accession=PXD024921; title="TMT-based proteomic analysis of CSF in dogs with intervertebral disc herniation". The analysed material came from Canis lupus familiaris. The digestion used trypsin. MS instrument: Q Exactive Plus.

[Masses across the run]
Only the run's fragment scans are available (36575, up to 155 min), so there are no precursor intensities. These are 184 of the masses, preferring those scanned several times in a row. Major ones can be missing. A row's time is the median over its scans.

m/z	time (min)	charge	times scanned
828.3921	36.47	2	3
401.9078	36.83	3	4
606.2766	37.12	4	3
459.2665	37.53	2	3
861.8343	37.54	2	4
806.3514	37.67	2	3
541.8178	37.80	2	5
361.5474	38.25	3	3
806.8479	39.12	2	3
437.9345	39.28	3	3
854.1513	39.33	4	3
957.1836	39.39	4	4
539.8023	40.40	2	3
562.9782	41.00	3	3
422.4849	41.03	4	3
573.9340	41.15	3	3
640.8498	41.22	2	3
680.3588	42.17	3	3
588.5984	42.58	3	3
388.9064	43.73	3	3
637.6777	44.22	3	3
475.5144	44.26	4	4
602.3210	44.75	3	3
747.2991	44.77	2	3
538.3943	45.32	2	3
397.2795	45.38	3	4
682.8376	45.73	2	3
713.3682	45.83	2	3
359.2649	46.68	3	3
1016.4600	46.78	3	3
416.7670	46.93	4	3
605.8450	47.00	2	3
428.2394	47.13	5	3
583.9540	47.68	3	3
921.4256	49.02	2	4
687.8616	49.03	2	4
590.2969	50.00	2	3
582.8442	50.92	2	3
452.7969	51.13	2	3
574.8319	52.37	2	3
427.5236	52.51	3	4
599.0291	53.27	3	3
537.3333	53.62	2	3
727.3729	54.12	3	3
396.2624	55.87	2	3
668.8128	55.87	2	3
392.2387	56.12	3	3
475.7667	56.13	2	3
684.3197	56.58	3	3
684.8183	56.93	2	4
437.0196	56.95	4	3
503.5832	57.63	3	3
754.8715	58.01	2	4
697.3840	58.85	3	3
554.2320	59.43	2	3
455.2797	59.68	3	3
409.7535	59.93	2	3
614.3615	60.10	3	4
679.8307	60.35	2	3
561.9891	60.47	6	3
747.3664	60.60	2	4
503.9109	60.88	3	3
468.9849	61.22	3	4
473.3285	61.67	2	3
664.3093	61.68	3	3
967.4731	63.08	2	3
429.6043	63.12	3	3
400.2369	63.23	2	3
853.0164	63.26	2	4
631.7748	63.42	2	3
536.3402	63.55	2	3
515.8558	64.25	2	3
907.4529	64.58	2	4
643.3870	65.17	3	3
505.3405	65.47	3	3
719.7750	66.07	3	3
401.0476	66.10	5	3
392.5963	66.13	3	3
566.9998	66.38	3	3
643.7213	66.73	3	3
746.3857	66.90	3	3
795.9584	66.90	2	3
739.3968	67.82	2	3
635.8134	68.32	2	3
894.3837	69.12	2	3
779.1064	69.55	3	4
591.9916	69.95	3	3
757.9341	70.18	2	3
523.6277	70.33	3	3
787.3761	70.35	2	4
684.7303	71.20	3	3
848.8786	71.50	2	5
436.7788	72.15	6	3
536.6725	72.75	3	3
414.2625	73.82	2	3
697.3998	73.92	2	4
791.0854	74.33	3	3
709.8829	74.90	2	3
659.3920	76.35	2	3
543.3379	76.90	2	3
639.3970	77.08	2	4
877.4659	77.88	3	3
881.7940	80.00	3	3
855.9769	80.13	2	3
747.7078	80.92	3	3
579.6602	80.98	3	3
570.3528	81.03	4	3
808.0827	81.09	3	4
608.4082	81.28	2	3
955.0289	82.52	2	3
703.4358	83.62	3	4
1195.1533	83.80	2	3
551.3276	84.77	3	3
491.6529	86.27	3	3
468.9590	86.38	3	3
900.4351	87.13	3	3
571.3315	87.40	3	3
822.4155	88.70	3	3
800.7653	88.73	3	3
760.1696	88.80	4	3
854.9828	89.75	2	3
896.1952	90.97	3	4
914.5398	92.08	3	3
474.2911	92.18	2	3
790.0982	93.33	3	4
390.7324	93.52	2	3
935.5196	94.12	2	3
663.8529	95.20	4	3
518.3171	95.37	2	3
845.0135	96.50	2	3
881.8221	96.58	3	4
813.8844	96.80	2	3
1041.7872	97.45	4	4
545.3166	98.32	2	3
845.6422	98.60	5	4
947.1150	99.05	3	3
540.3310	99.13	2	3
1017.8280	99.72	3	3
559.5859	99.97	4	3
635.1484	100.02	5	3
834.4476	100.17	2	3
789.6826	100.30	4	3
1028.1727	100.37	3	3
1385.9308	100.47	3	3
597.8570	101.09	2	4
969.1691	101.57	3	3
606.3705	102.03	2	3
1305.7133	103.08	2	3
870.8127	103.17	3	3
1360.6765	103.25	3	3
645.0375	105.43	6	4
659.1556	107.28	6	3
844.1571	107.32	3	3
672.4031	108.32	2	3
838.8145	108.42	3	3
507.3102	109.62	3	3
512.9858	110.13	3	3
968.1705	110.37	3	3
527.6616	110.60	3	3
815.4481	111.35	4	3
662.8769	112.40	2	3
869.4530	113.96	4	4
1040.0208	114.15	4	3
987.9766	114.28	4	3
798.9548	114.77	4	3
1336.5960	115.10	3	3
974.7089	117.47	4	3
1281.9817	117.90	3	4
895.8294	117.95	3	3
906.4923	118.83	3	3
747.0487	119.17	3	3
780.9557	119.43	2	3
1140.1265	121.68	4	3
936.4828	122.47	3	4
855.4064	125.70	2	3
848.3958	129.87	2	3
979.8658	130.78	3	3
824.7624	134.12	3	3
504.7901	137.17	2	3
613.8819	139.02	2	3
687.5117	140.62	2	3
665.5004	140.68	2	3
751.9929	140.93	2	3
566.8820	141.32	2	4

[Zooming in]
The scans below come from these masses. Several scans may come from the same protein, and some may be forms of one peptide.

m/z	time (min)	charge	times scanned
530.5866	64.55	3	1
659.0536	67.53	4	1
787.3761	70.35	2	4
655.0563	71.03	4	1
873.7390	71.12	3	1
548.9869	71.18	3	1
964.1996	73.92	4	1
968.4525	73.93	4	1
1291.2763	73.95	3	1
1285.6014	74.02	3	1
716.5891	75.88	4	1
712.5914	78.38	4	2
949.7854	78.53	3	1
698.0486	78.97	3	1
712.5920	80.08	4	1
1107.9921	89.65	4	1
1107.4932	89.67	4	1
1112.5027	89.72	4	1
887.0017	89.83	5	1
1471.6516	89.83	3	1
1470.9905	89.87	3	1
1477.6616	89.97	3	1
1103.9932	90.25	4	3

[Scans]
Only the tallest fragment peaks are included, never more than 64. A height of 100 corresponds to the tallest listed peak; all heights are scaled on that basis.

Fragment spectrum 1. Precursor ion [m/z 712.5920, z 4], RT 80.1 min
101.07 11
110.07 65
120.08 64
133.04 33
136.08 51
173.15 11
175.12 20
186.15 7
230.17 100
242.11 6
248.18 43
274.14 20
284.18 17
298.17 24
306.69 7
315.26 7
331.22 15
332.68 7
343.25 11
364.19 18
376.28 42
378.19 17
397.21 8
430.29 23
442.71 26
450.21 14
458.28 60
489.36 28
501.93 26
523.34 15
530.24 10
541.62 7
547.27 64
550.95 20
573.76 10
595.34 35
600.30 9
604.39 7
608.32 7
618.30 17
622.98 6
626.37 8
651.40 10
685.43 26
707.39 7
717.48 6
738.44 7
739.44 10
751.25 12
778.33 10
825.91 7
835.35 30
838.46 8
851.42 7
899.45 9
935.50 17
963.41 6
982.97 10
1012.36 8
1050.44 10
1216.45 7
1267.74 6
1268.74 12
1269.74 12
Annotated peaks: 175.12 is y1 +R | 450.21 is y4 +GSM | 547.27 is y5 +P | 274.14 is y5++ | 618.30 is y6 +A | 778.33 is y7 +C[+57.0215] | 835.35 is y8 +G | 963.41 is y9 +Q | 1050.44 is y10 +S | 851.42 is y13++ +K[+229.1629]FF | 343.25 is b1 +[+229.1629]-I | 458.28 is b2 +N[+0.9840] | 595.34 is b3 +H | 298.17 is b3++ | 378.19 is b4++ +C[+57.0215] | 442.71 is b5++ +E | 573.76 is b7++ +FD | 501.93 is b8+++ +K[+229.1629] | 825.91 is b9++ +F | 550.95 is b9+++ | 899.45 is b10++ +F | 530.24 is y5-NH3 | 315.26 is a1 | 430.29 is a2 | 242.11 is int(PGS) | 739.44 is int(K[+229.1629]FFS) | 101.07 is immonium Q | 110.07 is immonium H | 120.08 is immonium F | 133.04 is immonium C(cam) | 230.17 is cleaved tag
ID: [+229.1629]-IN[+0.9840]HC[+57.0215]EFDK[+229.1629]FFSQGC[+57.0215]APGSMR, probability 0.99

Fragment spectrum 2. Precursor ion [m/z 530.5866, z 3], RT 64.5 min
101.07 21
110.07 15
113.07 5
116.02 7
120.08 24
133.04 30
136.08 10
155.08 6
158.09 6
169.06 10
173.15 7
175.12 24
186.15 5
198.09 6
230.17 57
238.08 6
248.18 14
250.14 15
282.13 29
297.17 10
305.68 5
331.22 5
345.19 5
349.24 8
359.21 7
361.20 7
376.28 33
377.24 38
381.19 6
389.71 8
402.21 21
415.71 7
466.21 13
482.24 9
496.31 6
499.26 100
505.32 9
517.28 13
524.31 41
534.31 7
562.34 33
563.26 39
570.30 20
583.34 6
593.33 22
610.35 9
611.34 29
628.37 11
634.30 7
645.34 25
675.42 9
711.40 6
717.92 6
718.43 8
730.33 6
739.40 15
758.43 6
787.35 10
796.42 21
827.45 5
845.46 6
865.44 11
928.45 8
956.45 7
Annotated peaks: 175.12 is y1 +R | 466.21 is y4 +GSM[+15.9949] | 563.26 is y5 +P | 282.13 is y5++ | 634.30 is y6 +A | 377.24 is b1 +[+229.1629]-F | 524.31 is b2 +F | 611.34 is b3 +S | 739.40 is b4 +Q | 796.42 is b5 +G | 956.45 is b6 +C[+57.0215] | 158.09 is y1-NH3 | 345.19 is y3-CH4SO | 402.21 is y4-CH4SO | 499.26 is y5-CH4SO | 250.14 is y5-CH4SO++ | 570.30 is y6-CH4SO | 730.33 is y7-CH4SO | 787.35 is y8-CH4SO | 593.33 is b3-H2O | 349.24 is a1 | 496.31 is a2 | 583.34 is a3 | 711.40 is a4 | 928.45 is a6 | 120.08 is immonium F | 133.04 is immonium C(cam) | 230.17 is cleaved tag
ID: [+229.1629]-FFSQGC[+57.0215]APGSM[+15.9949]R, probability 0.99

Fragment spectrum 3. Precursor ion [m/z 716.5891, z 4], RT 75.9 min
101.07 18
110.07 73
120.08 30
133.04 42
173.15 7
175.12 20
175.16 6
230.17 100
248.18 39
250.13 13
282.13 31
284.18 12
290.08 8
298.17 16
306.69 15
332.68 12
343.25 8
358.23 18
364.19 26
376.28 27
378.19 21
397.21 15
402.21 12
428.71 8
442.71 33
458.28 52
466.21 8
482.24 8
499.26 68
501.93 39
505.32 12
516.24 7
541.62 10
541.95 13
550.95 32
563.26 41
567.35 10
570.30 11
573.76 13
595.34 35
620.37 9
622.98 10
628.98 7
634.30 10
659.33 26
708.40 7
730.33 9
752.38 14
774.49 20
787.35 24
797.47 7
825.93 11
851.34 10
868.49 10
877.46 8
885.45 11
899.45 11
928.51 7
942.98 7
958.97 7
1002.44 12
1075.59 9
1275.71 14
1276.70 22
Relative to scan 1, this peptide measures about 15.99 Da heavier. The peaks in common include scan 1's b4++, b5++, b7++, b8+++, b9++, b9+++, b10++ and y1. Shifted by that mass, divided by the ion's charge: scan 1's y4 to 466.21, y5 to 563.26, y5++ to 282.13, y6 to 634.30, y8 to 851.34.
Annotated peaks: 175.12 is y1 +R | 466.21 is y4 +GSM[+15.9949] | 563.26 is y5 +P | 282.13 is y5++ | 634.30 is y6 +A | 851.34 is y8 +GC[+57.0215] | 343.25 is b1 +[+229.1629]-I | 458.28 is b2 +N[+0.9840] | 595.34 is b3 +H | 298.17 is b3++ | 378.19 is b4++ +C[+57.0215] | 442.71 is b5++ +E | 516.24 is b6++ +F | 573.76 is b7++ +D | 752.38 is b8++ +K[+229.1629] | 501.93 is b8+++ | 825.93 is b9++ +F | 550.95 is b9+++ | 899.45 is b10++ +F | 942.98 is b11++ +S | 628.98 is b11+++ | 402.21 is y4-CH4SO | 499.26 is y5-CH4SO | 250.13 is y5-CH4SO++ | 570.30 is y6-CH4SO | 730.33 is y7-CH4SO | 787.35 is y8-CH4SO | 1002.44 is y10-CH4SO | 567.35 is a3 | 290.08 is int(C[+57.0215]E) | 101.07 is immonium Q | 110.07 is immonium H | 120.08 is immonium F | 133.04 is immonium C(cam) | 230.17 is cleaved tag
ID: [+229.1629]-IN[+0.9840]HC[+57.0215]EFDK[+229.1629]FFSQGC[+57.0215]APGSM[+15.9949]R, probability 0.85 / [+229.1629]-IN[+0.9840]HC[+57.0215]EFDK[+229.1629]FFSQGC[+57.0215]AP[+15.9949]GSMR, probability 0.10

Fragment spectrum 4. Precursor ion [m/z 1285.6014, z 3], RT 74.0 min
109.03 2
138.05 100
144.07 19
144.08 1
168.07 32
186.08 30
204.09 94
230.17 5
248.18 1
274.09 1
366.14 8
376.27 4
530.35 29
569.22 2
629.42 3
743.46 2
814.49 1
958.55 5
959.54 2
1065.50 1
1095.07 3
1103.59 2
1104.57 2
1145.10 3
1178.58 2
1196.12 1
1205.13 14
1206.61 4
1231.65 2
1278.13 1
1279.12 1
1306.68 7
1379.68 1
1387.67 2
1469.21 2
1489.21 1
Annotated peaks: 376.27 is y1 +K[+229.1629] | 530.35 is y3 +PG | 629.42 is y4 +V | 743.46 is y5 +N | 814.49 is y6 +A | 958.55 is y8 +GS | 1231.65 is y10 +C[+57.0215]I | 138.05 is ox HexNAc fragment | 144.07 is ox HexNAc fragment | 168.07 is ox HexNAc-2H2O | 186.08 is ox HexNAc-H2O | 204.09 is ox HexNAc | 366.14 is ox HexHexNAc | 1103.59 is Y0++ | 1205.13 is Y1++ | 1306.68 is Y2++ | 1379.68 is Y2+Fuc++ | 1387.67 is Y3++ | 230.17 is cleaved tag
ID: [+229.1629]-NSSLC[+57.0215]ALC[+57.0215]IGSANVPGK[+229.1629], glycosylated (about 1648 Da of glycan, composition uncertain), taking the precursor as the M+1 isotope peak, probability 0.90

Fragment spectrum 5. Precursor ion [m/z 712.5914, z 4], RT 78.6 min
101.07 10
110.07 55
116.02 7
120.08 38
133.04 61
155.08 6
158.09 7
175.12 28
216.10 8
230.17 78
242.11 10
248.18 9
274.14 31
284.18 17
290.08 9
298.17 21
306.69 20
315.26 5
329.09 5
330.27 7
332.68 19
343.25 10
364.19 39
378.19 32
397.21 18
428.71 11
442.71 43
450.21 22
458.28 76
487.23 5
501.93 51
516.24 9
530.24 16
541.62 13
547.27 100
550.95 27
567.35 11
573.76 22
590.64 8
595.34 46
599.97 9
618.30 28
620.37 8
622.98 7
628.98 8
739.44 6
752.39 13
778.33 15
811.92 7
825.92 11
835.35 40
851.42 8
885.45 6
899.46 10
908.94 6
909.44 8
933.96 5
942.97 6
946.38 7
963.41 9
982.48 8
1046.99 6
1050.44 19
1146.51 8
Same precursor as scan 1. The peaks in common include that scan's y5, y5++, y6, y7, y8, y9, y10 and y13++.
Annotated peaks: 175.12 is y1 +R | 450.21 is y4 +GSM | 547.27 is y5 +P | 274.14 is y5++ | 618.30 is y6 +A | 778.33 is y7 +C[+57.0215] | 835.35 is y8 +G | 963.41 is y9 +Q | 1050.44 is y10 +S | 851.42 is y13++ +K[+229.1629]FF | 908.94 is y14++ +D | 982.48 is y15++ +F | 1046.99 is y16++ +E | 343.25 is b1 +[+229.1629]-I | 458.28 is b2 +N[+0.9840] | 595.34 is b3 +H | 298.17 is b3++ | 378.19 is b4++ +C[+57.0215] | 442.71 is b5++ +E | 516.24 is b6++ +F | 1146.51 is b7 +D | 573.76 is b7++ | 752.39 is b8++ +K[+229.1629] | 501.93 is b8+++ | 825.92 is b9++ +F | 550.95 is b9+++ | 899.46 is b10++ +F | 599.97 is b10+++ | 942.97 is b11++ +S | 628.98 is b11+++ | 158.09 is y1-NH3 | 530.24 is y5-NH3 | 946.38 is y9-NH3 | 933.96 is b11-H2O++ | 315.26 is a1 | 567.35 is a3 | 155.08 is int(PG) | 216.10 is int(SQ) | 242.11 is int(PGS) | 290.08 is int(C[+57.0215]E) | 739.44 is int(K[+229.1629]FFS) | 101.07 is immonium Q | 110.07 is immonium H | 120.08 is immonium F | 133.04 is immonium C(cam) | 230.17 is cleaved tag | 909.44 is y14++ M+1
ID: [+229.1629]-IN[+0.9840]HC[+57.0215]EFDK[+229.1629]FFSQGC[+57.0215]APGSMR, probability 0.99

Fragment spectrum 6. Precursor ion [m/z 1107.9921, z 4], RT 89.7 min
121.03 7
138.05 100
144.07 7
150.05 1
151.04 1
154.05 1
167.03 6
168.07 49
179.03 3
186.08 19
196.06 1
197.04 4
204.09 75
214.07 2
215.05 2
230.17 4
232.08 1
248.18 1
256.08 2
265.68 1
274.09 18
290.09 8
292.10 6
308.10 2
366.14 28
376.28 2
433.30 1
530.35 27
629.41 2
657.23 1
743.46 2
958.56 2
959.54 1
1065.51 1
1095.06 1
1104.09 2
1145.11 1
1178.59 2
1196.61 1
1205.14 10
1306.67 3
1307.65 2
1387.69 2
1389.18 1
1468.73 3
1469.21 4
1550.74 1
Annotated peaks: 376.28 is y1 +K[+229.1629] | 433.30 is y2 +G | 530.35 is y3 +P | 265.68 is y3++ | 629.41 is y4 +V | 743.46 is y5 +N | 958.56 is y8 +GSA | 138.05 is ox HexNAc fragment | 144.07 is ox HexNAc fragment | 168.07 is ox HexNAc-2H2O | 186.08 is ox HexNAc-H2O | 204.09 is ox HexNAc | 274.09 is ox NeuAc-H2O | 290.09 is ox NeuGc-H2O | 292.10 is ox NeuAc | 308.10 is ox NeuGc | 366.14 is ox HexHexNAc | 657.23 is ox HexHexNAcNeuAc | 1205.14 is Y1++ | 1306.67 is Y2++ | 1387.69 is Y3++ | 1468.73 is Y4++ | 230.17 is cleaved tag
ID: [+229.1629]-N[+2220.7674]SSLC[+57.0215]ALC[+57.0215]IGSANVPGK[+229.1629] at M+2, probability 0.90

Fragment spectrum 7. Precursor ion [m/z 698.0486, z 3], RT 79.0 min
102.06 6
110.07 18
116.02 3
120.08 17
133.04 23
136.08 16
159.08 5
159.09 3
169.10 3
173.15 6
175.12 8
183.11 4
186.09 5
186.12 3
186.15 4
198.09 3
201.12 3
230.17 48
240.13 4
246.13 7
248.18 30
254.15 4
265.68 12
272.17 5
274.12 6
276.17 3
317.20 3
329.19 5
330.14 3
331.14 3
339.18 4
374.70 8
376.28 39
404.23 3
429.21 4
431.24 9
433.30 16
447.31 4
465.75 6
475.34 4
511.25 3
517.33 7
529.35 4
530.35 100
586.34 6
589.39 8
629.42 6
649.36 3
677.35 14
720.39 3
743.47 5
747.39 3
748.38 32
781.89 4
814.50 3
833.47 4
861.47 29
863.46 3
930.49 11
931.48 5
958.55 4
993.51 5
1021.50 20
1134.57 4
Annotated peaks: 376.28 is y1 +K[+229.1629] | 433.30 is y2 +G | 530.35 is y3 +P | 265.68 is y3++ | 629.42 is y4 +V | 743.47 is y5 +N | 814.50 is y6 +A | 958.55 is y8 +GS | 317.20 is b1 +[+229.1629]-S | 404.23 is b2 +S | 677.35 is b4 +LC[+57.0215] | 748.38 is b5 +A | 861.47 is b6 +L | 1021.50 is b7 +C[+57.0215] | 720.39 is a5 | 993.51 is a7 | 159.08 is int(SA) | 183.11 is int(SL-H2O) | 186.09 is int(AN) | 201.12 is int(SL) | 246.13 is int(LC[+57.0215]-CO) | 254.15 is int(VPG) | 274.12 is int(LC[+57.0215]) | 330.14 is int(GSAN) | 331.14 is int(C[+57.0215]IG) | 133.04 is immonium C(cam) | 230.17 is cleaved tag
ID: [+229.1629]-SSLC[+57.0215]ALC[+57.0215]IGSANVPGK[+229.1629], probability 0.99

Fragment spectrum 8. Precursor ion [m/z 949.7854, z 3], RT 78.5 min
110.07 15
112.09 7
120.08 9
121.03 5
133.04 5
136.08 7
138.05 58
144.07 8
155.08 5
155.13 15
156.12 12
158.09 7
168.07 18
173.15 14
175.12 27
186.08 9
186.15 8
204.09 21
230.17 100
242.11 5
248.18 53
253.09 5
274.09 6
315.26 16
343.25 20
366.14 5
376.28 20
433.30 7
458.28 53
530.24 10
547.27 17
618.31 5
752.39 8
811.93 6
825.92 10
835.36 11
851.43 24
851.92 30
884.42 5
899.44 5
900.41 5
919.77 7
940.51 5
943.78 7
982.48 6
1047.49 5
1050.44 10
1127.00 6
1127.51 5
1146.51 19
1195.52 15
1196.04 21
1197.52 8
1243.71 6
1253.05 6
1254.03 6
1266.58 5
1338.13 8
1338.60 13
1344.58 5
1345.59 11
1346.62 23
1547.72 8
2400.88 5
Same neutral mass as scan 5, in a different charge state and at about the same time. Recurring here: scan 5's b9++, y1, y5, y6, y8, y10, y13++ and y15++.
Annotated peaks: 175.12 is y1 +R | 547.27 is y5 | 618.31 is y6 +A | 835.36 is y8 +GC[+57.0215] | 1050.44 is y10 +SQ | 1197.52 is y11 +F | 1344.58 is y12 +F | 851.43 is y13++ +K[+229.1629] | 982.48 is y15++ +FD | 1127.00 is y17++ +C[+57.0215]E | 1195.52 is y18++ +H | 1253.05 is y19++ +N[+0.9840] | 343.25 is b1 +[+229.1629]-I | 458.28 is b2 +N[+0.9840] | 884.42 is b5 +HC[+57.0215]E | 1146.51 is b7 +FD | 752.39 is b8++ +K[+229.1629] | 825.92 is b9++ +F | 158.09 is y1-NH3 | 530.24 is y5-NH3 | 315.26 is a1 | 943.78 is prec-H2O+++ | 242.11 is int(PGS) | 110.07 is immonium H | 112.09 is immonium R-NH3 | 120.08 is immonium F | 133.04 is immonium C(cam) | 230.17 is cleaved tag | 851.92 is y13++ M+1
ID: [+229.1629]-IN[+0.9840]HC[+57.0215]EFDK[+229.1629]FFSQGC[+57.0215]APGSMR, probability 0.99

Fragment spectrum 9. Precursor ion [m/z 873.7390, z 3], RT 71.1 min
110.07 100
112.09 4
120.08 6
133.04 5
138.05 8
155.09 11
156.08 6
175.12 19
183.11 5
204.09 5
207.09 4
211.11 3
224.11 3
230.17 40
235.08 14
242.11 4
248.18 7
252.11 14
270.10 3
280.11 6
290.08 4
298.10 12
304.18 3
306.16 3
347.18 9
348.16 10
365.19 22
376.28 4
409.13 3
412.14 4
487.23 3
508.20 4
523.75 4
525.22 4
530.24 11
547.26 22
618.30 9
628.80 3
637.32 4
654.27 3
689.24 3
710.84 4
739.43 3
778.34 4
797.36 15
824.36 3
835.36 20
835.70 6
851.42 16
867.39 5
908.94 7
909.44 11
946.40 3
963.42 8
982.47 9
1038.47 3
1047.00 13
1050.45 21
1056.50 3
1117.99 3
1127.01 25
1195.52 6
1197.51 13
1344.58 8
Relative to scan 8, this peptide measures about 228.14 Da lighter. Recurring here: scan 8's y6, y8, y10, y11, y12, y13++, y15++ and y17++.
Annotated peaks: 175.12 is y1 +R | 306.16 is y2 +M | 547.26 is y5 +PGS | 618.30 is y6 +A | 778.34 is y7 +C[+57.0215] | 835.36 is y8 +G | 963.42 is y9 +Q | 1050.45 is y10 +S | 1197.51 is y11 +F | 1344.58 is y12 +F | 851.42 is y13++ +K[+229.1629] | 908.94 is y14++ +D | 982.47 is y15++ +F | 1047.00 is y16++ +E | 1127.01 is y17++ +C[+57.0215] | 530.24 is y5-NH3 | 946.40 is y9-NH3 | 1038.47 is y16-NH3++ | 242.11 is int(PGS) | 290.08 is int(C[+57.0215]E) | 739.43 is int(K[+229.1629]FFS) | 110.07 is immonium H | 112.09 is immonium R-NH3 | 120.08 is immonium F | 133.04 is immonium C(cam) | 230.17 is cleaved tag | 909.44 is y14++ M+1
ID: [+229.1629]-HC[+57.0215]EFDK[+229.1629]FFSQGC[+57.0215]APGSMR, probability 0.90

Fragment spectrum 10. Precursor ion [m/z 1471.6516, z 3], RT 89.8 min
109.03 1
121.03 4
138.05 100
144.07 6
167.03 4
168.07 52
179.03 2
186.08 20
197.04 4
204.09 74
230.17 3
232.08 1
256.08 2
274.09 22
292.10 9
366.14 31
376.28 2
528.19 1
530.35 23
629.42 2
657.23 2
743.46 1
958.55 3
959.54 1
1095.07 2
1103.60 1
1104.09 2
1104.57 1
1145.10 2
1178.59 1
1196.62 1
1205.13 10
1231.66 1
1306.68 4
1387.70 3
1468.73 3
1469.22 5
Annotated peaks: 376.28 is y1 +K[+229.1629] | 530.35 is y3 +PG | 629.42 is y4 +V | 743.46 is y5 +N | 958.55 is y8 +GSA | 1231.66 is y10 +C[+57.0215]I | 138.05 is ox HexNAc fragment | 144.07 is ox HexNAc fragment | 168.07 is ox HexNAc-2H2O | 186.08 is ox HexNAc-H2O | 204.09 is ox HexNAc | 274.09 is ox NeuAc-H2O | 292.10 is ox NeuAc | 366.14 is ox HexHexNAc | 528.19 is ox Hex2HexNAc | 657.23 is ox HexHexNAcNeuAc | 1103.60 is Y0++ | 1205.13 is Y1++ | 1306.68 is Y2++ | 1387.70 is Y3++ | 1468.73 is Y4++ | 230.17 is cleaved tag | 1469.22 is Y4++ M+1
ID: [+229.1629]-N[+2204.7724]SSLC[+57.0215]ALC[+57.0215]IGSANVPGK[+229.1629] at M+2, probability 0.90

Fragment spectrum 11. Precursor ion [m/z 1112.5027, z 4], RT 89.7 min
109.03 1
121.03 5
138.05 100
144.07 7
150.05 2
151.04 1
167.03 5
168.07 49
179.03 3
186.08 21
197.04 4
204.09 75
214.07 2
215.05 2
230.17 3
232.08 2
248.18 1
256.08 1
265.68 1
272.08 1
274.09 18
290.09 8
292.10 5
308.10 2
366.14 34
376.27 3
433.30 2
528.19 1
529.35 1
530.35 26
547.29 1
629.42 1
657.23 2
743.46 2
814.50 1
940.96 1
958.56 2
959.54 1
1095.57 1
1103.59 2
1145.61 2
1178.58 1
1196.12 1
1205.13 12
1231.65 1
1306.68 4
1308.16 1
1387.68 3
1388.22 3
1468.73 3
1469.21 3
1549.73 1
Annotated peaks: 376.27 is y1 +K[+229.1629] | 433.30 is y2 +G | 530.35 is y3 +P | 265.68 is y3++ | 629.42 is y4 +V | 743.46 is y5 +N | 814.50 is y6 +A | 958.56 is y8 +GS | 138.05 is ox HexNAc fragment | 144.07 is ox HexNAc fragment | 168.07 is ox HexNAc-2H2O | 186.08 is ox HexNAc-H2O | 204.09 is ox HexNAc | 366.14 is ox HexHexNAc | 528.19 is ox Hex2HexNAc | 1103.59 is Y0++ | 1205.13 is Y1++ | 1306.68 is Y2++ | 1387.68 is Y3++ | 1468.73 is Y4++ | 230.17 is cleaved tag
ID: [+229.1629]-NSSLC[+57.0215]ALC[+57.0215]IGSANVPGK[+229.1629], glycosylated (about 2239 Da of glycan, composition uncertain), taking the precursor as the M+2 isotope peak, probability 0.90

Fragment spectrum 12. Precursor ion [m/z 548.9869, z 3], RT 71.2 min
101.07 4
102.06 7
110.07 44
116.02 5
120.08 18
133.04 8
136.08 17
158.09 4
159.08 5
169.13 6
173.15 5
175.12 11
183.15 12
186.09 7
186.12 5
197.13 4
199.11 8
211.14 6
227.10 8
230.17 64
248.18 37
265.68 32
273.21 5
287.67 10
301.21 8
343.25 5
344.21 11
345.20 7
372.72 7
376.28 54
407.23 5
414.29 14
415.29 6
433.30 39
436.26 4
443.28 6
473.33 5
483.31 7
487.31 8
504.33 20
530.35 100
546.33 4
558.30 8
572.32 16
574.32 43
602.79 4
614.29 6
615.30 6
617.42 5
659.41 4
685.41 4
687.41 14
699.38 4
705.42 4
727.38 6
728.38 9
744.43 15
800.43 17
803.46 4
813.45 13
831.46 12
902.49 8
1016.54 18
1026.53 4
Against scan 7, this peptide measures about 447.19 Da lighter. Recurring here: that scan's y1, y2, y3 and y3++. Moved by the same mass: scan 7's b5 to 301.21 (b1 here), b6 to 414.29 (b2 here), b7 to 574.32 (b3 here).
Annotated peaks: 376.28 is y1 +K[+229.1629] | 433.30 is y2 +G | 530.35 is y3 +P | 265.68 is y3++ | 301.21 is b1 +[+229.1629]-A | 414.29 is b2 +L | 574.32 is b3 +C[+57.0215] | 687.41 is b4 +I | 744.43 is b5 +G | 831.46 is b6 +S | 902.49 is b7 +A | 1016.54 is b8 +N | 415.29 is y2-H2O | 813.45 is b6-H2O | 273.21 is a1 | 546.33 is a3 | 659.41 is a4 | 803.46 is a6 | 158.09 is int(AN-CO) | 159.08 is int(SA) | 169.13 is int(VP-CO) | 186.09 is int(AN) | 197.13 is int(VP) | 133.04 is immonium C(cam) | 230.17 is cleaved tag
ID: [+229.1629]-ALC[+57.0215]IGSANVPGK[+229.1629], probability 0.99

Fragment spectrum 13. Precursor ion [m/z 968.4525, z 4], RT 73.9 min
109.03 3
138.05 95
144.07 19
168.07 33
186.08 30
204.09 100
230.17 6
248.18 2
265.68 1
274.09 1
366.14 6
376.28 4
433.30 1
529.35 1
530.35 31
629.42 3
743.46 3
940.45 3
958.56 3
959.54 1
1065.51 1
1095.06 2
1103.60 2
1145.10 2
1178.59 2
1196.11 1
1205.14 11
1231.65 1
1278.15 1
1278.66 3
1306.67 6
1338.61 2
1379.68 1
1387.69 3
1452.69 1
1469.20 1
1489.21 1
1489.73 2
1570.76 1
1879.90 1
Annotated peaks: 376.28 is y1 +K[+229.1629] | 433.30 is y2 +G | 530.35 is y3 +P | 265.68 is y3++ | 629.42 is y4 +V | 743.46 is y5 +N | 958.56 is y8 +GSA | 138.05 is ox HexNAc fragment | 144.07 is ox HexNAc fragment | 168.07 is ox HexNAc-2H2O | 186.08 is ox HexNAc-H2O | 204.09 is ox HexNAc | 366.14 is ox HexHexNAc | 1205.14 is Y1++ | 1306.67 is Y2++ | 1387.69 is Y3++ | 230.17 is cleaved tag
ID: [+229.1629]-NSSLC[+57.0215]ALC[+57.0215]IGSANVPGK[+229.1629], glycosylated (about 1664 Da of glycan, composition uncertain), taking the precursor as the M+1 isotope peak, probability 0.90

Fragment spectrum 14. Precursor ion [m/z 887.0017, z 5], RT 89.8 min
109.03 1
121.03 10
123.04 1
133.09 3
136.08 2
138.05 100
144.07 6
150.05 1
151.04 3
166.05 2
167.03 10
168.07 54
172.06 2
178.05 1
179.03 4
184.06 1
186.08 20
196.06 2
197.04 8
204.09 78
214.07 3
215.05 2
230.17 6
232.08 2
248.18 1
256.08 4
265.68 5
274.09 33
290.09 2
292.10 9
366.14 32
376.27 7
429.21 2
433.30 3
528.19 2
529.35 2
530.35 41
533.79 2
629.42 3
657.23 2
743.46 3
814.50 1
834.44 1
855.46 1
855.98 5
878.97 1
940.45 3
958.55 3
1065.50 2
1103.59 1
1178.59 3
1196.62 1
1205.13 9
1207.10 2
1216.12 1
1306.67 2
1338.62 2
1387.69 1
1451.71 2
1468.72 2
Annotated peaks: 376.27 is y1 +K[+229.1629] | 433.30 is y2 +G | 530.35 is y3 +P | 265.68 is y3++ | 629.42 is y4 +V | 743.46 is y5 +N | 814.50 is y6 +A | 958.55 is y8 +GS | 138.05 is ox HexNAc fragment | 144.07 is ox HexNAc fragment | 168.07 is ox HexNAc-2H2O | 186.08 is ox HexNAc-H2O | 204.09 is ox HexNAc | 366.14 is ox HexHexNAc | 528.19 is ox Hex2HexNAc | 1103.59 is Y0++ | 1205.13 is Y1++ | 1306.67 is Y2++ | 1387.69 is Y3++ | 1468.72 is Y4++ | 230.17 is cleaved tag
ID: [+229.1629]-NSSLC[+57.0215]ALC[+57.0215]IGSANVPGK[+229.1629] plus an N-glycan near 2223 Da; its composition is open, taking the precursor as the M+2 isotope peak, probability 0.90

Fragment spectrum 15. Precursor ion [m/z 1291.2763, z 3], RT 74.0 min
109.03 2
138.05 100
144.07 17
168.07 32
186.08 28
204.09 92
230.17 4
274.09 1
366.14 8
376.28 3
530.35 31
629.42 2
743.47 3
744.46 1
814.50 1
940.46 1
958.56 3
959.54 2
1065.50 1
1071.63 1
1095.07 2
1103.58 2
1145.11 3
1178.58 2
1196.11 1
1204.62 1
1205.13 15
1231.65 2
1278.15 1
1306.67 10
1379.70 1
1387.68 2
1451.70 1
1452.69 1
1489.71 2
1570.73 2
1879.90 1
Annotated peaks: 376.28 is y1 +K[+229.1629] | 530.35 is y3 +PG | 629.42 is y4 +V | 743.47 is y5 +N | 814.50 is y6 +A | 958.56 is y8 +GS | 1071.63 is y9 +I | 1231.65 is y10 +C[+57.0215] | 138.05 is ox HexNAc fragment | 144.07 is ox HexNAc fragment | 168.07 is ox HexNAc-2H2O | 186.08 is ox HexNAc-H2O | 204.09 is ox HexNAc | 366.14 is ox HexHexNAc | 1103.58 is Y0++ | 1205.13 is Y1++ | 1306.67 is Y2++ | 1387.68 is Y3++ | 230.17 is cleaved tag
ID: [+229.1629]-NSSLC[+57.0215]ALC[+57.0215]IGSANVPGK[+229.1629], glycosylated (about 1664 Da of glycan, composition uncertain), taking the precursor as the M+2 isotope peak, probability 0.90

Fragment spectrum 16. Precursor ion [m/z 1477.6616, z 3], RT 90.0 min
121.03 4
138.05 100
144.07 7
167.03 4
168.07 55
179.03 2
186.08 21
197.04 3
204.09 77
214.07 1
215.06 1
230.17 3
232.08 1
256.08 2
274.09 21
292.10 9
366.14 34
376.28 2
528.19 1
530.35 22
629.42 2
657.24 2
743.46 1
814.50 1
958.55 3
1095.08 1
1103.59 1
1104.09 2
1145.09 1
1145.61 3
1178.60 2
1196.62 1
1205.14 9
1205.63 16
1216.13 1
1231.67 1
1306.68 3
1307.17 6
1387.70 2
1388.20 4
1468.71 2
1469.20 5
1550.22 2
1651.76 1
Annotated peaks: 376.28 is y1 +K[+229.1629] | 530.35 is y3 +PG | 629.42 is y4 +V | 743.46 is y5 +N | 814.50 is y6 +A | 958.55 is y8 +GS | 1231.67 is y10 +C[+57.0215]I | 138.05 is ox HexNAc fragment | 144.07 is ox HexNAc fragment | 168.07 is ox HexNAc-2H2O | 186.08 is ox HexNAc-H2O | 204.09 is ox HexNAc | 366.14 is ox HexHexNAc | 528.19 is ox Hex2HexNAc | 1103.59 is Y0++ | 1205.14 is Y1++ | 1387.70 is Y3++ | 1468.71 is Y4++ | 230.17 is cleaved tag | 1104.09 is Y0++ M+1 | 1205.63 is Y1++ M+1 | 1388.20 is Y3++ M+1 | 1469.20 is Y4++ M+1
ID: [+229.1629]-NSSLC[+57.0215]ALC[+57.0215]IGSANVPGK[+229.1629] carrying about 2223 Da of N-glycan of unsettled composition, taking the precursor as the M+2 isotope peak, probability 0.90

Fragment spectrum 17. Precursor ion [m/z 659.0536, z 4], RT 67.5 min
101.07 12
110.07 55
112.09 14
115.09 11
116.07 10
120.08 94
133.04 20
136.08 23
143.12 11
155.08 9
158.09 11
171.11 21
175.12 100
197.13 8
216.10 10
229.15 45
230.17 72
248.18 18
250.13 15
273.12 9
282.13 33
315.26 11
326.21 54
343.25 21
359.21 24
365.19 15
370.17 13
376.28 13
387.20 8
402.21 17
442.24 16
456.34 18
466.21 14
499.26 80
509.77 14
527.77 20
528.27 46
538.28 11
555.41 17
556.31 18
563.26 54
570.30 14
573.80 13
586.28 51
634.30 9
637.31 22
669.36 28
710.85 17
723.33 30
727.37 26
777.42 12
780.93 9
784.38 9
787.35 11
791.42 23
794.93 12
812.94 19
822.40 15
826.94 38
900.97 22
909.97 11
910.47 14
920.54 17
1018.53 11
Relative to scan 3, this peptide measures about 230.14 Da lighter. Recurring here: that scan's y1, y4, y5, y5++ and y6. Moved by the same mass, divided by the ion's charge: that scan's b3 to 365.19, b8++ to 637.31, b9++ to 710.85, b10++ to 784.38.
Annotated peaks: 175.12 is y1 +R | 466.21 is y4 +GSM[+15.9949] | 563.26 is y5 +P | 282.13 is y5++ | 634.30 is y6 +A | 365.19 is b3 +INH | 637.31 is b8++ | 710.85 is b9++ +F | 784.38 is b10++ +F | 723.33 is b16+++ | 158.09 is y1-NH3 | 402.21 is y4-CH4SO | 499.26 is y5-CH4SO | 250.13 is y5-CH4SO++ | 570.30 is y6-CH4SO | 787.35 is y8-CH4SO | 273.12 is int(SQG) | 101.07 is immonium Q | 110.07 is immonium H | 112.09 is immonium R-NH3 | 120.08 is immonium F | 133.04 is immonium C(cam) | 230.17 is cleaved tag
ID: INHC[+57.0215]EFDK[+229.1629]FFSQGC[+57.0215]APGSM[+15.9949]R, probability 0.70 / INHC[+57.0215]EFDK[+229.1629]FFSQGC[+57.0215]AP[+15.9949]GSMR, probability 0.15

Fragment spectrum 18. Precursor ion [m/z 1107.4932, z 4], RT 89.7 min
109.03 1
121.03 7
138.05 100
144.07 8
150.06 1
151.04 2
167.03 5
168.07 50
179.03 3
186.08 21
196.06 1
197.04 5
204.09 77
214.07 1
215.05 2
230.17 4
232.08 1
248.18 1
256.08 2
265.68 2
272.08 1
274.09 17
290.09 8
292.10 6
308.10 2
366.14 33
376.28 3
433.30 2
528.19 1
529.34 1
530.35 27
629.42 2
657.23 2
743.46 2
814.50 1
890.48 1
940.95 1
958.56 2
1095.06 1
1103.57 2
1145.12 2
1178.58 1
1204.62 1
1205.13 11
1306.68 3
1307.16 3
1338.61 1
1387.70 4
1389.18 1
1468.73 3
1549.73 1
Annotated peaks: 376.28 is y1 +K[+229.1629] | 433.30 is y2 +G | 530.35 is y3 +P | 265.68 is y3++ | 629.42 is y4 +V | 743.46 is y5 +N | 814.50 is y6 +A | 958.56 is y8 +GS | 138.05 is ox HexNAc fragment | 144.07 is ox HexNAc fragment | 168.07 is ox HexNAc-2H2O | 186.08 is ox HexNAc-H2O | 204.09 is ox HexNAc | 274.09 is ox NeuAc-H2O | 290.09 is ox NeuGc-H2O | 292.10 is ox NeuAc | 308.10 is ox NeuGc | 366.14 is ox HexHexNAc | 528.19 is ox Hex2HexNAc | 657.23 is ox HexHexNAcNeuAc | 1205.13 is Y1++ | 1306.68 is Y2++ | 1387.70 is Y3++ | 1468.73 is Y4++ | 1549.73 is Y5++ | 230.17 is cleaved tag
ID: [+229.1629]-N[+2220.7674]SSLC[+57.0215]ALC[+57.0215]IGSANVPGK[+229.1629], probability 0.90

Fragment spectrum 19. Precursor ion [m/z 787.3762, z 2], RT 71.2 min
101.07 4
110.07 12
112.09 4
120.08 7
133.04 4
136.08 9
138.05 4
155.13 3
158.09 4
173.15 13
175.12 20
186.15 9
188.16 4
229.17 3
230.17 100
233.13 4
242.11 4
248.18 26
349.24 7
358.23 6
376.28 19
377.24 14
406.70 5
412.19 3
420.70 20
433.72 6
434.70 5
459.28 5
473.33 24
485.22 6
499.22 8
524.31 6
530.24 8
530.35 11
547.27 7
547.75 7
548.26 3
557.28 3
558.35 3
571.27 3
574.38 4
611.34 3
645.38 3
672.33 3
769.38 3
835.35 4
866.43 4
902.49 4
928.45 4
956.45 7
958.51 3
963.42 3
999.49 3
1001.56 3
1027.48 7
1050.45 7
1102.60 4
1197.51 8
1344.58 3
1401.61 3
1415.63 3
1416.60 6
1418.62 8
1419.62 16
Compared with scan 2, the neutral mass is about 16.00 Da lighter. Shared peaks include that scan's b1, b2, b3, b6 and y1. Shifted by that mass: scan 2's y5 to 547.27.
Annotated peaks: 175.12 is y1 +R | 547.27 is y5 | 835.35 is y8 +GC[+57.0215]A | 963.42 is y9 +Q | 1050.45 is y10 +S | 1197.51 is y11 +F | 377.24 is b1 +[+229.1629]-F | 524.31 is b2 +F | 611.34 is b3 +S | 956.45 is b6 +QGC[+57.0215] | 1027.48 is b7 +A | 158.09 is y1-NH3 | 530.24 is y5-NH3 | 349.24 is a1 | 928.45 is a6 | 999.49 is a7 | 242.11 is int(PGS) | 101.07 is immonium Q | 112.09 is immonium R-NH3 | 120.08 is immonium F | 133.04 is immonium C(cam) | 230.17 is cleaved tag
ID: [+229.1629]-FFSQGC[+57.0215]APGSMR, probability 0.99

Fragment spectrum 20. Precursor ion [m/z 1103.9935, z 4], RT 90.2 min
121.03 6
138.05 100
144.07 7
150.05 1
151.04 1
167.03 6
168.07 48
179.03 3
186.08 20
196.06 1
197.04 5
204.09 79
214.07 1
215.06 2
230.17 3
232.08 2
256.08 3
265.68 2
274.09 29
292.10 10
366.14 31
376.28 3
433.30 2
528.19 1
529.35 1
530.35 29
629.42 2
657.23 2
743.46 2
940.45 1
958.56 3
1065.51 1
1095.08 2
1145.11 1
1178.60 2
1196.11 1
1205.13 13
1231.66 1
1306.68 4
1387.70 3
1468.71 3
Annotated peaks: 376.28 is y1 +K[+229.1629] | 433.30 is y2 +G | 530.35 is y3 +P | 265.68 is y3++ | 629.42 is y4 +V | 743.46 is y5 +N | 958.56 is y8 +GSA | 1231.66 is y10 +C[+57.0215]I | 138.05 is ox HexNAc fragment | 144.07 is ox HexNAc fragment | 168.07 is ox HexNAc-2H2O | 186.08 is ox HexNAc-H2O | 204.09 is ox HexNAc | 274.09 is ox NeuAc-H2O | 292.10 is ox NeuAc | 366.14 is ox HexHexNAc | 528.19 is ox Hex2HexNAc | 657.23 is ox HexHexNAcNeuAc | 1205.13 is Y1++ | 1387.70 is Y3++ | 1468.71 is Y4++ | 230.17 is cleaved tag
ID: [+229.1629]-N[+2204.7724]SSLC[+57.0215]ALC[+57.0215]IGSANVPGK[+229.1629] at M+2, probability 0.90

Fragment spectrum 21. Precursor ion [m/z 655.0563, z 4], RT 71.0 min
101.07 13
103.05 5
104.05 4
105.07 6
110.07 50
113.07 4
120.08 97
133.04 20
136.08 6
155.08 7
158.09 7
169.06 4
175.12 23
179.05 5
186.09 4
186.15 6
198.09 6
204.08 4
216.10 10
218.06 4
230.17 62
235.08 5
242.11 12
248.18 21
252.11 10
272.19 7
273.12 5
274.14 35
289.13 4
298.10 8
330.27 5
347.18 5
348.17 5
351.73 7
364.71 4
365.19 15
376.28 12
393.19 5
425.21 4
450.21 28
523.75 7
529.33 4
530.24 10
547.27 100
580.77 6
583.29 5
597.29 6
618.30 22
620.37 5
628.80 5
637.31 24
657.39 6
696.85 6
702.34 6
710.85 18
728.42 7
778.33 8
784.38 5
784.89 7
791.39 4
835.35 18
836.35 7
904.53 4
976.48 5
Relative to scan 9, this peptide measures about 2.00 Da lighter. Recurring here: scan 9's y1, y5, y6, y7 and y8.
Annotated peaks: 175.12 is y1 +R | 393.19 is y3 +SM | 450.21 is y4 +G | 547.27 is y5 +P | 274.14 is y5++ | 618.30 is y6 +A | 778.33 is y7 +C[+57.0215] | 835.35 is y8 +G | 365.19 is b3 +INH | 637.31 is b8++ | 425.21 is b8+++ | 710.85 is b9++ +F | 784.38 is b10++ +F | 158.09 is y1-NH3 | 289.13 is y2-NH3 | 530.24 is y5-NH3 | 347.18 is b3-H2O | 348.17 is b3-NH3 | 628.80 is b8-NH3++ | 702.34 is b9-NH3++ | 155.08 is int(PG) | 186.09 is int(QG) | 198.09 is int(SQ-H2O) | 216.10 is int(SQ) | 218.06 is int(GC[+57.0215]) | 242.11 is int(PGS) | 252.11 is int(NH) | 273.12 is int(SQG) | 298.10 is int(HC[+57.0215]) | 101.07 is immonium Q | 104.05 is immonium M | 110.07 is immonium H | 120.08 is immonium F | 133.04 is immonium C(cam) | 230.17 is cleaved tag | 784.89 is b10++ M+1
ID: INHC[+57.0215]EFDK[+229.1629]FFSQGC[+57.0215]APGSMR, probability 0.99

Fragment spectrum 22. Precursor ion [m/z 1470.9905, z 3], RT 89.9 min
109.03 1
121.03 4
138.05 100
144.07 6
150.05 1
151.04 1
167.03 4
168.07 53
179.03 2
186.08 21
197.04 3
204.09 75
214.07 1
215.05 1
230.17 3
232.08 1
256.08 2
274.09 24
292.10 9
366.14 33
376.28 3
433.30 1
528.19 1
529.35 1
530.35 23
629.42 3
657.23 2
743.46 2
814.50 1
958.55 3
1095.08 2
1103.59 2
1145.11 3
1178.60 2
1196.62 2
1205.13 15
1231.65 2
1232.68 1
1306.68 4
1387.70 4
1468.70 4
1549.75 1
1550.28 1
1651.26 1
Annotated peaks: 376.28 is y1 +K[+229.1629] | 433.30 is y2 +G | 530.35 is y3 +P | 629.42 is y4 +V | 743.46 is y5 +N | 814.50 is y6 +A | 958.55 is y8 +GS | 1231.65 is y10 +C[+57.0215]I | 138.05 is ox HexNAc fragment | 144.07 is ox HexNAc fragment | 168.07 is ox HexNAc-2H2O | 186.08 is ox HexNAc-H2O | 204.09 is ox HexNAc | 274.09 is ox NeuAc-H2O | 292.10 is ox NeuAc | 366.14 is ox HexHexNAc | 528.19 is ox Hex2HexNAc | 657.23 is ox HexHexNAcNeuAc | 1103.59 is Y0++ | 1205.13 is Y1++ | 1306.68 is Y2++ | 1387.70 is Y3++ | 1549.75 is Y5++ | 230.17 is cleaved tag
ID: [+229.1629]-N[+2204.7724]SSLC[+57.0215]ALC[+57.0215]IGSANVPGK[+229.1629], probability 0.90

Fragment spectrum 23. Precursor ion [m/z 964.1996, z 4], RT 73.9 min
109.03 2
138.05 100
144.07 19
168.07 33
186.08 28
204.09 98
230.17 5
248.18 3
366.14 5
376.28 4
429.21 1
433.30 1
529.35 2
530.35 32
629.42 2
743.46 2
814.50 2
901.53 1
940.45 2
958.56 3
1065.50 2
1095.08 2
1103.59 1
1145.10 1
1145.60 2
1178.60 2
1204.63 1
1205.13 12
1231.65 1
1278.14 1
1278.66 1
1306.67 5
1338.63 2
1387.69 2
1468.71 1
Annotated peaks: 376.28 is y1 +K[+229.1629] | 433.30 is y2 +G | 530.35 is y3 +P | 629.42 is y4 +V | 743.46 is y5 +N | 814.50 is y6 +A | 901.53 is y7 +S | 958.56 is y8 +G | 138.05 is ox HexNAc fragment | 144.07 is ox HexNAc fragment | 168.07 is ox HexNAc-2H2O | 186.08 is ox HexNAc-H2O | 204.09 is ox HexNAc | 366.14 is ox HexHexNAc | 1103.59 is Y0++ | 1205.13 is Y1++ | 1306.67 is Y2++ | 1387.69 is Y3++ | 230.17 is cleaved tag
ID: [+229.1629]-N[+1647.6132]SSLC[+57.0215]ALC[+57.0215]IGSANVPGK[+229.1629], probability 0.90

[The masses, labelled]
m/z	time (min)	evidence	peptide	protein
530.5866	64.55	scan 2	[+229.1629]-FFSQGC[+57.0215]APGSM[+15.9949]R	INHCA
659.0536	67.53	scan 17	INHC[+57.0215]EFDK[+229.1629]FFSQGC[+57.0215]APGSM[+15.9949]R (site uncertain)	INHCA
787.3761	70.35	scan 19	[+229.1629]-FFSQGC[+57.0215]APGSMR	INHCA
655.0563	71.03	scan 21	INHC[+57.0215]EFDK[+229.1629]FFSQGC[+57.0215]APGSMR	INHCA
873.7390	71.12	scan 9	[+229.1629]-HC[+57.0215]EFDK[+229.1629]FFSQGC[+57.0215]APGSMR	INHCA
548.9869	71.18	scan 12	[+229.1629]-ALC[+57.0215]IGSANVPGK[+229.1629]	INHCA
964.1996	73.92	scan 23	[+229.1629]-N[+1647.6132]SSLC[+57.0215]ALC[+57.0215]IGSANVPGK[+229.1629]	INHCA
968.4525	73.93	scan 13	[+229.1629]-NSSLC[+57.0215]ALC[+57.0215]IGSANVPGK[+229.1629], glycosylated (about 1664 Da of glycan, composition uncertain), taking the precursor as the M+1 isotope peak	INHCA
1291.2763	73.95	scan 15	[+229.1629]-NSSLC[+57.0215]ALC[+57.0215]IGSANVPGK[+229.1629], glycosylated (about 1664 Da of glycan, composition uncertain), taking the precursor as the M+2 isotope peak	INHCA
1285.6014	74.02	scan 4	[+229.1629]-NSSLC[+57.0215]ALC[+57.0215]IGSANVPGK[+229.1629] carrying about 1648 Da of N-glycan of unsettled composition, taking the precursor as the M+1 isotope peak	INHCA
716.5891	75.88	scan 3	[+229.1629]-IN[+0.9840]HC[+57.0215]EFDK[+229.1629]FFSQGC[+57.0215]APGSM[+15.9949]R (site uncertain)	INHCA
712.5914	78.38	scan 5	[+229.1629]-IN[+0.9840]HC[+57.0215]EFDK[+229.1629]FFSQGC[+57.0215]APGSMR	INHCA
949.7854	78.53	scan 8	[+229.1629]-IN[+0.9840]HC[+57.0215]EFDK[+229.1629]FFSQGC[+57.0215]APGSMR	INHCA
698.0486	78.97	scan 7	[+229.1629]-SSLC[+57.0215]ALC[+57.0215]IGSANVPGK[+229.1629]	INHCA
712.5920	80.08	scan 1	[+229.1629]-IN[+0.9840]HC[+57.0215]EFDK[+229.1629]FFSQGC[+57.0215]APGSMR	INHCA
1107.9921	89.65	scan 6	[+229.1629]-N[+2220.7674]SSLC[+57.0215]ALC[+57.0215]IGSANVPGK[+229.1629] at M+2	INHCA
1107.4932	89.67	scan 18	[+229.1629]-N[+2220.7674]SSLC[+57.0215]ALC[+57.0215]IGSANVPGK[+229.1629]	INHCA
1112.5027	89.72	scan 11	[+229.1629]-NSSLC[+57.0215]ALC[+57.0215]IGSANVPGK[+229.1629] carrying about 2239 Da of N-glycan of unsettled composition, taking the precursor as the M+2 isotope peak	INHCA
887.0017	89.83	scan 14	[+229.1629]-NSSLC[+57.0215]ALC[+57.0215]IGSANVPGK[+229.1629] carrying about 2223 Da of N-glycan of unsettled composition, taking the precursor as the M+2 isotope peak	INHCA
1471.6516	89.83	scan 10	[+229.1629]-N[+2204.7724]SSLC[+57.0215]ALC[+57.0215]IGSANVPGK[+229.1629] at M+2	INHCA
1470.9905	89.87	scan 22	[+229.1629]-N[+2204.7724]SSLC[+57.0215]ALC[+57.0215]IGSANVPGK[+229.1629]	INHCA
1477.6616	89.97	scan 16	[+229.1629]-NSSLC[+57.0215]ALC[+57.0215]IGSANVPGK[+229.1629] with an N-glycan of about 2223 Da, composition not settled, taking the precursor as the M+2 isotope peak	INHCA
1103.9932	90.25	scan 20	[+229.1629]-N[+2204.7724]SSLC[+57.0215]ALC[+57.0215]IGSANVPGK[+229.1629] at M+2	INHCA

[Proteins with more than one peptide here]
- Scans 1, 2, 3, 4, 5, 6, 7, 8, 9, 10, 11, 12, 13, 14, 15, 16, 17, 18, 19, 20, 21, 22 and 23: 6 peptides of Serotransferrin (INHCA, A0A8C0TKF4). These scans cover residues 545-581 of its 756 residues.